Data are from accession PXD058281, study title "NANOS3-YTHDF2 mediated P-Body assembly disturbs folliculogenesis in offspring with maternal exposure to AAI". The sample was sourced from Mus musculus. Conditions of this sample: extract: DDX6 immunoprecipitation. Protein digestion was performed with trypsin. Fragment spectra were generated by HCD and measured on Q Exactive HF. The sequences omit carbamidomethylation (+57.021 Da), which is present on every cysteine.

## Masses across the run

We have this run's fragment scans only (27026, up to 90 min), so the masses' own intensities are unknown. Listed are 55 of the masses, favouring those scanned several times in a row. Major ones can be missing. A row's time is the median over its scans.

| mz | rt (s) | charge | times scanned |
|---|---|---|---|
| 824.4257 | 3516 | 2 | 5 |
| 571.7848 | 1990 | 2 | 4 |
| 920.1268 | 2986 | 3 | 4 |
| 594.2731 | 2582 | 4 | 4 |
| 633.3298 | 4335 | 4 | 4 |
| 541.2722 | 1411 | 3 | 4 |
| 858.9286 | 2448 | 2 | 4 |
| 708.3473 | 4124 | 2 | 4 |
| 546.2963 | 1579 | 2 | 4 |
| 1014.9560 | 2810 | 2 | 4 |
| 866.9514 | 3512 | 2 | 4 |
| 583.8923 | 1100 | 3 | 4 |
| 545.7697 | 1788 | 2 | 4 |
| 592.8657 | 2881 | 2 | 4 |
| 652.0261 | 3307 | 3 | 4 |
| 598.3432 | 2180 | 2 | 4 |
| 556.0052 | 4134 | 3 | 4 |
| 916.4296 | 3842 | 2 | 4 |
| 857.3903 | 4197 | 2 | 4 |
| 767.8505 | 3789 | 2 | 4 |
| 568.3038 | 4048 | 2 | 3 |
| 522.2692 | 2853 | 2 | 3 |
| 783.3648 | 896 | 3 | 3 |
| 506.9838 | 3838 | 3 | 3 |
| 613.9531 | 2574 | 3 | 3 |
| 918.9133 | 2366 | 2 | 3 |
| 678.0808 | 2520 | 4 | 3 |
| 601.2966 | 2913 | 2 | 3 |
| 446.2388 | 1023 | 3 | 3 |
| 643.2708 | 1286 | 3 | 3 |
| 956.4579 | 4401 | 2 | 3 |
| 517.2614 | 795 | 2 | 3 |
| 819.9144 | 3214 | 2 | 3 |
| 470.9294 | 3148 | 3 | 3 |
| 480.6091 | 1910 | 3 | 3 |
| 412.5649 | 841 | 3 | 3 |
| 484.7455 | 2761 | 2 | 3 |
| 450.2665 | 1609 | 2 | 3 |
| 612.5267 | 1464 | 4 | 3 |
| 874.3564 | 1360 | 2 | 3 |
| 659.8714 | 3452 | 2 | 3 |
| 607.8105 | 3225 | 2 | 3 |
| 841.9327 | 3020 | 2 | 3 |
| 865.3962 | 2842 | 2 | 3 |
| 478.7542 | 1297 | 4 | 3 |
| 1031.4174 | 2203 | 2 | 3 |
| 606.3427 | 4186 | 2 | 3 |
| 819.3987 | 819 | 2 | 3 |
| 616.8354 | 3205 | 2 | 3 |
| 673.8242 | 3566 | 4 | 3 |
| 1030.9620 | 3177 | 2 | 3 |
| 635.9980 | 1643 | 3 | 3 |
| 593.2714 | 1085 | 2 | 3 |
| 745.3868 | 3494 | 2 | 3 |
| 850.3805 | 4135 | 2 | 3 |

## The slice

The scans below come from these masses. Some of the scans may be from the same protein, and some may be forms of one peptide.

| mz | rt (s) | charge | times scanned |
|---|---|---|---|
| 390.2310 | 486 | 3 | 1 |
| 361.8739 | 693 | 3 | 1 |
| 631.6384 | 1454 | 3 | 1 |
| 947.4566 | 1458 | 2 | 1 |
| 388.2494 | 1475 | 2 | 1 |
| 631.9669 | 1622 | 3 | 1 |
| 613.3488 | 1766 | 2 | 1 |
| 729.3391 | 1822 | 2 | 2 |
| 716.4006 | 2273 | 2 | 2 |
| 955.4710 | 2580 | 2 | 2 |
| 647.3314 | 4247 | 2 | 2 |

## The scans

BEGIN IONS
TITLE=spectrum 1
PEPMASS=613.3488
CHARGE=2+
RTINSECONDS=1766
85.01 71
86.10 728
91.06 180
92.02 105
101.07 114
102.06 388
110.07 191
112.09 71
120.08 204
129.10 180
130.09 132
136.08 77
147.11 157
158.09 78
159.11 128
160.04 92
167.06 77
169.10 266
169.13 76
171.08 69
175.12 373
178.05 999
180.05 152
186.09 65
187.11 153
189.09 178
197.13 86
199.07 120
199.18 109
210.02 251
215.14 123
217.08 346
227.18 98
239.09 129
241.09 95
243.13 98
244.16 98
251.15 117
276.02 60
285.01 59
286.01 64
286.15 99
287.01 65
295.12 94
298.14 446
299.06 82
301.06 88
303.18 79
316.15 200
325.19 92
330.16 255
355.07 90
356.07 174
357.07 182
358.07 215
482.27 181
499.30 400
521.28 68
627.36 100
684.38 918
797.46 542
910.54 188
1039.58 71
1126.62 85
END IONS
Ranking:
#1 VSELLGQPVQR (prob. 90%)
Peak labels: 86.10 is imm(L/I), 101.07 is imm(Q), 102.06 is imm(E), 112.09 is imm(R-NH3), 158.09 is y1-NH3, 159.11 is a2, 169.10 is b2-H2O, 169.13 is int(PV-CO), 175.12 is y1, 186.09 is int(GQ), 187.11 is b2, 189.09 is int(SE-CO), 197.13 is int(PV), 199.07 is int(SE-H2O), 199.18 is int(LL-CO), 215.14 is int(EL-CO), 217.08 is int(SE), 227.18 is int(LL), 243.13 is int(EL), 286.15 is y2-NH3, 298.14 is b3-H2O, 303.18 is y2, 316.15 is b3, 325.19 is int(QPV), 330.16 is int(SEL), 482.27 is y4-NH3, 499.30 is y4, 627.36 is y5, 684.38 is y6, 797.46 is y7, 910.54 is y8, 1039.58 is y9, 1126.62 is y10

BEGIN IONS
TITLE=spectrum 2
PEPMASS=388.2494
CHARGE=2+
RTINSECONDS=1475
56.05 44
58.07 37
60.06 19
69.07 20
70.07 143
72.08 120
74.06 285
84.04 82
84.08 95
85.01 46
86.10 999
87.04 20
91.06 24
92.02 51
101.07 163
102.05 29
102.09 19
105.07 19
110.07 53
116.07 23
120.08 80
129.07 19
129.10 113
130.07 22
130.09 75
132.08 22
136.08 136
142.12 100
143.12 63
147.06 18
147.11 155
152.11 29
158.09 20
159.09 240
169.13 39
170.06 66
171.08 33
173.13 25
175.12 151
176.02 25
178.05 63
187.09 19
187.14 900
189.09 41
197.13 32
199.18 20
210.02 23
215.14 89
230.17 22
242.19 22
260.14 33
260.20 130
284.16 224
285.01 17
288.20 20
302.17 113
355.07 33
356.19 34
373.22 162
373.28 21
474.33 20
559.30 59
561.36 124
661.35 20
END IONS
Ranking:
#1 TLSILTK (prob. 20%)
#2 TLSLLTK (prob. 20%)
#3 TISILTK (prob. 20%)
These differ only by I and L, which have the same mass.
From: Max dimerization protein 1 (Mxd1, P50538), if the peptide is right
Peak labels, assuming the first: 74.06 is a1, 84.08 is imm(K-NH3), 86.10 is imm(L/I), 129.10 is y1-H2O, 130.09 is y1-NH3, 147.11 is y1, 187.14 is a2, 197.13 is b2-H2O, 215.14 is b2, 284.16 is b3-H2O, 302.17 is b3, 474.33 is y4, 561.36 is y5

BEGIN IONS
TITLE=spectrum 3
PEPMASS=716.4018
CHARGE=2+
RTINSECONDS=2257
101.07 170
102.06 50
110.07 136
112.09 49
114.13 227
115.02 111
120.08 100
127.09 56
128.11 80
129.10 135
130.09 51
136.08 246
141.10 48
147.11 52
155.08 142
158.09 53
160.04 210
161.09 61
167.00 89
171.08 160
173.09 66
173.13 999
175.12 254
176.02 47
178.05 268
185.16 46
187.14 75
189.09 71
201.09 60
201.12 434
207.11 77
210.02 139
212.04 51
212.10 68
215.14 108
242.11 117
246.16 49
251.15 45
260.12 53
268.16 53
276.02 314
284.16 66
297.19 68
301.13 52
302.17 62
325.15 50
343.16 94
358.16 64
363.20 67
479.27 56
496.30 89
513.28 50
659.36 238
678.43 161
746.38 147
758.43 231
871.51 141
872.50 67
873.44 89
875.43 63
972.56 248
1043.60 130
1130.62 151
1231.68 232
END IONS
Ranking:
#1 TVTSATIVYHLAR (prob. 99%)
From: Regulator of nonsense transcripts 1 (Upf1, Q9EPU0)
Peak labels: 110.07 is imm(H), 112.09 is imm(R-NH3), 136.08 is imm(Y), 155.08 is int(AT-H2O), 158.09 is y1-NH3, 161.09 is int(TS-CO), 171.08 is int(TS-H2O), 173.09 is int(AT), 173.13 is a2, 175.12 is y1, 187.14 is int(TI-CO), 189.09 is int(TS), 201.12 is b2, 215.14 is int(TI), 242.11 is int(TSA-H2O), 246.16 is y2, 251.15 is int(HL), 260.12 is int(TSA), 284.16 is b3-H2O, 301.13 is int(YH), 302.17 is b3, 479.27 is y4-NH3, 496.30 is y4, 513.28 is int(IVYH), 659.36 is y5, 758.43 is y6, 871.51 is y7, 972.56 is y8, 1043.60 is y9, 1130.62 is y10, 1231.68 is y11

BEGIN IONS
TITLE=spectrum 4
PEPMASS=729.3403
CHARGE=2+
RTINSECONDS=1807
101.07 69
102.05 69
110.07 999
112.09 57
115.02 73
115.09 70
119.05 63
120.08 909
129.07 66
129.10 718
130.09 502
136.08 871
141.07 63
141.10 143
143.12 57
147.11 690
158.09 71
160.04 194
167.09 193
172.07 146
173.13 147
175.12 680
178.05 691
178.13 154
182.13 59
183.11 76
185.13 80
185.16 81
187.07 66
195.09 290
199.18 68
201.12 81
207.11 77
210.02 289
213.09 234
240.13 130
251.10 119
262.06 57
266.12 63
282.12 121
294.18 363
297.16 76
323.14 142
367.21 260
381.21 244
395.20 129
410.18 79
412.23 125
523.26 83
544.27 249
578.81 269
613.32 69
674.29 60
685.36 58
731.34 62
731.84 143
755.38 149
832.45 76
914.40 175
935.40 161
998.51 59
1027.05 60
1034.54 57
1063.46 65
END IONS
Ranking:
#1 LSGHQFEDYSFK (prob. 99%)
From: Insulin-like growth factor 2 mRNA-binding protein 2 (Igf2bp2, Q5SF07)
Peak labels: 101.07 is imm(Q), 102.05 is imm(E), 110.07 is imm(H), 120.08 is imm(F), 129.10 is y1-H2O, 130.09 is y1-NH3, 136.08 is imm(Y), 147.11 is y1, 167.09 is int(GH-CO), 173.13 is a2, 183.11 is b2-H2O, 195.09 is int(GH), 201.12 is b2, 240.13 is b3-H2O, 251.10 is int(YS), 266.12 is int(HQ), 282.12 is int(SGH), 294.18 is y2, 323.14 is int(GHQ), 367.21 is a4, 381.21 is y3, 395.20 is b4, 410.18 is int(SGHQ), 523.26 is b5, 544.27 is y4, 914.40 is b8, 935.40 is y7, 1063.46 is y8

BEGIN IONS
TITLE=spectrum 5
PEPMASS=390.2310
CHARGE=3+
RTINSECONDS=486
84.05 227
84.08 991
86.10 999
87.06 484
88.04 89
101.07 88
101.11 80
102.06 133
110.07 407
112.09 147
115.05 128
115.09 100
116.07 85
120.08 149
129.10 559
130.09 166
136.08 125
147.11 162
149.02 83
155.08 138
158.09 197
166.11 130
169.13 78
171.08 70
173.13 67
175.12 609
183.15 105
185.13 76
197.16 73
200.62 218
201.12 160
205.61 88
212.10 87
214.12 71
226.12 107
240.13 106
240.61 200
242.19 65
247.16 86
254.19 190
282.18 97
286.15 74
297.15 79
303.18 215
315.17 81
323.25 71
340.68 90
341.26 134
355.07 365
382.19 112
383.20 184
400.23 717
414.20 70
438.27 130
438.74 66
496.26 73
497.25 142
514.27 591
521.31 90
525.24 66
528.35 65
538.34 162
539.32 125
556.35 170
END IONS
Ranking:
#1 KLVNTVNPGAR (prob. 99%)
From: Regulator of nonsense transcripts 1 (Upf1, Q9EPU0)
Peak labels: 84.08 is imm(K-NH3), 86.10 is imm(L/I), 87.06 is imm(N), 101.11 is a1, 112.09 is imm(R-NH3), 155.08 is int(PG), 158.09 is y1-NH3, 173.13 is int(TV-CO), 175.12 is y1, 200.62 is y4++, 201.12 is int(TV), 212.10 is int(NP), 214.12 is int(VN), 226.12 is int(PGA), 242.19 is b2, 286.15 is y3-NH3, 297.15 is int(VNT-H2O), 303.18 is y3, 315.17 is int(VNT), 323.25 is b3-H2O, 341.26 is b3, 383.20 is y4-NH3, 400.23 is y4, 438.27 is b4-NH3, 497.25 is y5-NH3, 514.27 is y5, 528.35 is a5, 538.34 is b5-H2O, 539.32 is b5-NH3, 556.35 is b5

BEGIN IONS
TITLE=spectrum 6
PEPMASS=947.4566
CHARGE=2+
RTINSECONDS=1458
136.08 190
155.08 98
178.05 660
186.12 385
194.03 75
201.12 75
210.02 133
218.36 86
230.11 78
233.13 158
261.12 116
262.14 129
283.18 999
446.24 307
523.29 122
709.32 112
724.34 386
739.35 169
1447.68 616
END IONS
Ranking:
#1 YPGKPPTQVTDNGFEDK picked at isotope +1 (prob. 90%)
From: UDP-N-acetylglucosamine transferase subunit ALG13 (Alg13, Q9D8C3)
Peak labels: 136.08 is imm(Y), 155.08 is int(PG), 186.12 is int(GK), 201.12 is int(VT), 230.11 is int(TQ), 233.13 is a2, 261.12 is b2, 262.14 is y2, 283.18 is int(PGK), 446.24 is b4, 523.29 is int(PPTQV), 709.32 is y6, 724.34 is y13++, 1447.68 is y13

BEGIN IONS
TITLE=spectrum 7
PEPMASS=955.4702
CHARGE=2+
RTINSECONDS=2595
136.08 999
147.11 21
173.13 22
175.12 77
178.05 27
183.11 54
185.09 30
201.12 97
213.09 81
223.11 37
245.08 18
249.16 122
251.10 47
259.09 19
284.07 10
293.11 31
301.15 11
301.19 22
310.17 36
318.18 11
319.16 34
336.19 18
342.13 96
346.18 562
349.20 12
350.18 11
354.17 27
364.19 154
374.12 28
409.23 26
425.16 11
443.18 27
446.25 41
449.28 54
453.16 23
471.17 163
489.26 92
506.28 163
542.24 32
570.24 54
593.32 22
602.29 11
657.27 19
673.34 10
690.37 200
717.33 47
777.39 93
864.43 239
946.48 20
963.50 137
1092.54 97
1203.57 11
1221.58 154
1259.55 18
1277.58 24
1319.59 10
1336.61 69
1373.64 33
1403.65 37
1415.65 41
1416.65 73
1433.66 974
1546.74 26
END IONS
Ranking:
#1 ISYIPDEEVSSPSPPHR (prob. 99%)
From: Insulin-like growth factor 2 mRNA-binding protein 2 (Igf2bp2, Q5SF07)
Peak labels: 136.08 is imm(Y), 173.13 is a2, 175.12 is y1, 183.11 is b2-H2O, 185.09 is int(SP), 201.12 is b2, 213.09 is int(PD), 223.11 is int(SY-CO), 245.08 is int(DE), 251.10 is int(SY), 259.09 is int(EE), 336.19 is a3, 342.13 is int(PDE), 346.18 is b3-H2O, 364.19 is b3, 374.12 is int(DEE), 409.23 is y3, 471.17 is int(PDEE), 489.26 is y4-NH3, 506.28 is y4, 570.24 is int(PDEEV), 593.32 is y5, 602.29 is y11-H2O++, 657.27 is int(PDEEVS), 673.34 is y6-NH3, 690.37 is y6, 717.33 is y13++, 777.39 is y7, 864.43 is y8, 963.50 is y9, 1092.54 is y10, 1203.57 is y11-H2O, 1221.58 is y11, 1319.59 is y12-NH3, 1336.61 is y12, 1415.65 is y13-H2O, 1433.66 is y13, 1546.74 is y14

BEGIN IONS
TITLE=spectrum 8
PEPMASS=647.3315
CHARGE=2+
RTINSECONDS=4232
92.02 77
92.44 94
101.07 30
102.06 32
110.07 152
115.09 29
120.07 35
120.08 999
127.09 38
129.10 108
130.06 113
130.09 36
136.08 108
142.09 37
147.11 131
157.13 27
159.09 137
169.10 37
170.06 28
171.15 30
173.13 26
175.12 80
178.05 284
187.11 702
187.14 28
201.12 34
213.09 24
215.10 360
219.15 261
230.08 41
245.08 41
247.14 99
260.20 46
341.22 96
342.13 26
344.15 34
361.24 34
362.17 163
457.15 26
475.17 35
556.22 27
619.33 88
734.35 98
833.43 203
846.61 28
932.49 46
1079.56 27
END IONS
Ranking:
#1 DVFVVDEETLK (prob. 99%)
From: UDP-N-acetylglucosamine transferase subunit ALG13 (Alg13, Q9D8C3)
Peak labels: 102.06 is imm(E), 120.08 is imm(F), 129.10 is y1-H2O, 130.09 is y1-NH3, 147.11 is y1, 187.11 is a2, 215.10 is b2, 219.15 is int(VF-CO), 245.08 is int(DE), 247.14 is int(VF), 260.20 is y2, 344.15 is int(VDE), 361.24 is y3, 362.17 is b3, 475.17 is int(DEET), 619.33 is y5, 734.35 is y6, 833.43 is y7, 932.49 is y8, 1079.56 is y9

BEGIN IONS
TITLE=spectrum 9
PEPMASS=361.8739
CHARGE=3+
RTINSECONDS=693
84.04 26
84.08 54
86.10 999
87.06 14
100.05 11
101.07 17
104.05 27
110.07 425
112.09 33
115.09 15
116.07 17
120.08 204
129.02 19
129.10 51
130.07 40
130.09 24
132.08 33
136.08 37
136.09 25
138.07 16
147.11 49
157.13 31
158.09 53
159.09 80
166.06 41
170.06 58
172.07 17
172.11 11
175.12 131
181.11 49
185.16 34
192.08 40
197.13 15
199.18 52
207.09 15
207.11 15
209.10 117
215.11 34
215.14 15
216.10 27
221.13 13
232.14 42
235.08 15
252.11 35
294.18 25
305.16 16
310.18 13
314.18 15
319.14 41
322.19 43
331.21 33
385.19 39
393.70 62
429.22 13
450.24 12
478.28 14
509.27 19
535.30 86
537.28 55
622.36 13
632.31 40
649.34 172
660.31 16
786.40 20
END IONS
Ranking:
#1 ILAHNGFVGR (prob. 99%)
From: Insulin-like growth factor 2 mRNA-binding protein 2 (Igf2bp2, Q5SF07)
Peak labels: 86.10 is imm(L/I), 87.06 is imm(N), 110.07 is imm(H), 112.09 is imm(R-NH3), 120.08 is imm(F), 158.09 is y1-NH3, 172.07 is int(NG), 175.12 is y1, 181.11 is int(AH-CO), 199.18 is a2, 209.10 is int(AH), 215.11 is y2-NH3, 232.14 is y2, 252.11 is int(HN), 314.18 is y3-NH3, 319.14 is int(NGF), 322.19 is int(LAH), 331.21 is y3, 385.19 is y7-NH3++, 393.70 is y7++, 429.22 is y8++, 478.28 is y4, 535.30 is y5, 632.31 is y6-NH3, 649.34 is y6, 786.40 is y7

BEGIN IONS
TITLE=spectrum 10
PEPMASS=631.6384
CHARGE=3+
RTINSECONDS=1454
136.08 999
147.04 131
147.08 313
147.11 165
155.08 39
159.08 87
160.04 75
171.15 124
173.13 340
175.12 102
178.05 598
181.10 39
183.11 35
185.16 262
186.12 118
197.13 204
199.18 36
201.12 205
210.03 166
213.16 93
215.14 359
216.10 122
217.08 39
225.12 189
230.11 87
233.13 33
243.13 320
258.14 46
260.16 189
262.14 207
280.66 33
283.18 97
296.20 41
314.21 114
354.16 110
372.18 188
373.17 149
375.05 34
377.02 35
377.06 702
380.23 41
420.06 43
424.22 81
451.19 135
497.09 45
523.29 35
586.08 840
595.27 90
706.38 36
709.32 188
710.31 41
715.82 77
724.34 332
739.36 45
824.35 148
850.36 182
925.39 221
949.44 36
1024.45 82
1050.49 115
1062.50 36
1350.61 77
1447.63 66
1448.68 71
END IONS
Ranking:
#1 YPGKPPTQVTDNGFEDK (prob. 99%)
From: UDP-N-acetylglucosamine transferase subunit ALG13 (Alg13, Q9D8C3)
Peak labels: 136.08 is imm(Y), 147.11 is y1, 233.13 is a2, 262.14 is y2, 283.18 is int(PGK), 373.17 is y3-H2O, 380.23 is int(PGKP), 424.22 is int(PPTQ), 523.29 is int(PPTQV), 595.27 is y5, 709.32 is y6, 715.82 is y13-NH3++, 724.34 is y13++, 824.35 is y7, 925.39 is y8, 1024.45 is y9, 1350.61 is y12

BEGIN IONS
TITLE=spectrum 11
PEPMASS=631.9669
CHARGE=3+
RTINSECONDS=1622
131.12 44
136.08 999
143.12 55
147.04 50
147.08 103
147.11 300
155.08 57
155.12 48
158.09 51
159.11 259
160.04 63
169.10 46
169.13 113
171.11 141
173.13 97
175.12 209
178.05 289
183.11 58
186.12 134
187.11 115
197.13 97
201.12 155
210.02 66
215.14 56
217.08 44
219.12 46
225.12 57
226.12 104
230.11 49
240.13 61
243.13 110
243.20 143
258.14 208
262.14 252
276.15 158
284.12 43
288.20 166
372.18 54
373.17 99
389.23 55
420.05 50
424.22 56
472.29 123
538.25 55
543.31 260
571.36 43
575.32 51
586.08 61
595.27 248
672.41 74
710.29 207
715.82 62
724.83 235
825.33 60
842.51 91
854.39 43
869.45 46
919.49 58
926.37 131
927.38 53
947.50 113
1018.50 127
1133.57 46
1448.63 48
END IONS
Relative to scan 10, the neutral mass is about 0.99 Da heavier. Shared peaks include that scan's y1, y2 and y5. Shifted by that mass, divided by the ion's charge: that scan's y6 to 710.29, y7 to 825.33, y8 to 926.37, y13++ to 724.83.
Ranking:
#1 YPGKPPTQVTDN[Deamidated]GFEDK (prob. 99%)
From: UDP-N-acetylglucosamine transferase subunit ALG13 (Alg13, Q9D8C3)
Peak labels: 136.08 is imm(Y), 147.11 is y1, 262.14 is y2, 373.17 is y3-H2O, 424.22 is int(PPTQ), 538.25 is y4, 595.27 is y5, 710.29 is y6, 715.82 is y13-H2O++, 724.83 is y13++, 825.33 is y7, 869.45 is b8, 926.37 is y8, 1448.63 is y13

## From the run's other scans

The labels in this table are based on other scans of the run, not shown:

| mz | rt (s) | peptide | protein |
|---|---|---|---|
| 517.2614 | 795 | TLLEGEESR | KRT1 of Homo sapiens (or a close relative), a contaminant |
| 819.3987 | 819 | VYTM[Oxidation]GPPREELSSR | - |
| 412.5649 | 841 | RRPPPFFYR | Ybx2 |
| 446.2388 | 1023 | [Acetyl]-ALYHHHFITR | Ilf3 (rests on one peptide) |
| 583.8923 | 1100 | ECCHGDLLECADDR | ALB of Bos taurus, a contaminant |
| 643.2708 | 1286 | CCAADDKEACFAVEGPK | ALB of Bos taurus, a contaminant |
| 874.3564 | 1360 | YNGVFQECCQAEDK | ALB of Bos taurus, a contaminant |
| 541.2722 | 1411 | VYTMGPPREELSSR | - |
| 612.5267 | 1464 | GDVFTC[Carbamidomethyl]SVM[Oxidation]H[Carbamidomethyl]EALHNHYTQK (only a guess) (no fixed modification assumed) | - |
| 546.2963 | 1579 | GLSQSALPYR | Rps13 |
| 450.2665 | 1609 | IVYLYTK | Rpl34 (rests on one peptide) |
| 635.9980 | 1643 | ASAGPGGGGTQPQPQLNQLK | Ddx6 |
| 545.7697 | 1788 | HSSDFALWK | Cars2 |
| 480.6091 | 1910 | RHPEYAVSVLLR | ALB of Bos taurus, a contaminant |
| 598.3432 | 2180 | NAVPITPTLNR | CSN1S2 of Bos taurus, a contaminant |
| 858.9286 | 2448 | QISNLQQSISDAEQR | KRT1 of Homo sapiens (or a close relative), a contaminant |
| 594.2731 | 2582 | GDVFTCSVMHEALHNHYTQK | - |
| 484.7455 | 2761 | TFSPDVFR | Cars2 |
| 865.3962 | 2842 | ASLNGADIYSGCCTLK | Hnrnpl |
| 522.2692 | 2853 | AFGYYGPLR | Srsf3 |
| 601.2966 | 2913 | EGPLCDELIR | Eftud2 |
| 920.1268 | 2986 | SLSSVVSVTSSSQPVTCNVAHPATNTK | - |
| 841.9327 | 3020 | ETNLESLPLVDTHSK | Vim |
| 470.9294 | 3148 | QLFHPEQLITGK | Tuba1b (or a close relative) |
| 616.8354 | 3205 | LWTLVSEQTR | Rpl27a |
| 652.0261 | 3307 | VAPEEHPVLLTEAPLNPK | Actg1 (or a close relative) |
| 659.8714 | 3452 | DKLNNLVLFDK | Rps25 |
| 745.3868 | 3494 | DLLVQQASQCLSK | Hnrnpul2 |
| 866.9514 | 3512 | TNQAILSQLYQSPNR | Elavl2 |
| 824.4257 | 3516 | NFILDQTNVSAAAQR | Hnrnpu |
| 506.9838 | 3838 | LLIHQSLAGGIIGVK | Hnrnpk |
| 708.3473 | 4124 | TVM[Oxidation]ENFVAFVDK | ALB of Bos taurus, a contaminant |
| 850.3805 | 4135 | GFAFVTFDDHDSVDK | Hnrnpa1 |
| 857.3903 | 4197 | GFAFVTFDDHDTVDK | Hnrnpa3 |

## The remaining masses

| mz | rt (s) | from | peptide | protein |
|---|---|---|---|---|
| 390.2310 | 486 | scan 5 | KLVNTVNPGAR | Upf1 |
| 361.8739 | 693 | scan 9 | ILAHNGFVGR | Igf2bp2 |
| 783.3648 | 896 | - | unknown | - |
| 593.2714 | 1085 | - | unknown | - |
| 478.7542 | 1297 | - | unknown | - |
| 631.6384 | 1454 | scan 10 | YPGKPPTQVTDNGFEDK | Alg13 |
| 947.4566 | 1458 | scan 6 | YPGKPPTQVTDNGFEDK picked at isotope +1 | Alg13 |
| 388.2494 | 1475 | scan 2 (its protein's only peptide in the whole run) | TLSILTK (only a guess) | Mxd1, if the peptide is right (rests on one peptide) |
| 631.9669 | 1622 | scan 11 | YPGKPPTQVTDN[Deamidated]GFEDK | Alg13 |
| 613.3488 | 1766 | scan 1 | VSELLGQPVQR | - |
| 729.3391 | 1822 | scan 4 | LSGHQFEDYSFK | Igf2bp2 |
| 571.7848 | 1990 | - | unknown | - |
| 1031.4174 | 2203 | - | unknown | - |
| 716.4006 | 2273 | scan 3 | TVTSATIVYHLAR | Upf1 |
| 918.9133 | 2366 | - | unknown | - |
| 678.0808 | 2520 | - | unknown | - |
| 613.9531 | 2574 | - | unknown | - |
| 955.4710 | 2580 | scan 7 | ISYIPDEEVSSPSPPHR | Igf2bp2 |
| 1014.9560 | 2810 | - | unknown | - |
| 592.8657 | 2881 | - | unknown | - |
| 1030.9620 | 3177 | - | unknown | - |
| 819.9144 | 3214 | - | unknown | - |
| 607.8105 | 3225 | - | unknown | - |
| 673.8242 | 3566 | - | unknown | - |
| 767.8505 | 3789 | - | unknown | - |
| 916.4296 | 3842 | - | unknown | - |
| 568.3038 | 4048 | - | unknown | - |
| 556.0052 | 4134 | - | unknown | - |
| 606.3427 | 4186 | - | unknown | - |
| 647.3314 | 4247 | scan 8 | DVFVVDEETLK | Alg13 |
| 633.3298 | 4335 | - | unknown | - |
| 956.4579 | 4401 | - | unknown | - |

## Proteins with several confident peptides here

- Scans 3 and 5: 2 peptides of Regulator of nonsense transcripts 1 (Upf1, Q9EPU0). These scans cover residues 505-517 and 924-934 of its 1124 residues.
- Scans 4, 7 and 9: 3 peptides of Insulin-like growth factor 2 mRNA-binding protein 2 (Igf2bp2, Q5SF07). These scans cover residues 140-168 and 272-281 of its 592 residues.
- Scans 6, 8, 10 and 11: 2 peptides of UDP-N-acetylglucosamine transferase subunit ALG13 (Alg13, Q9D8C3). These scans cover residues 313-329 and 366-376 of its 1166 residues.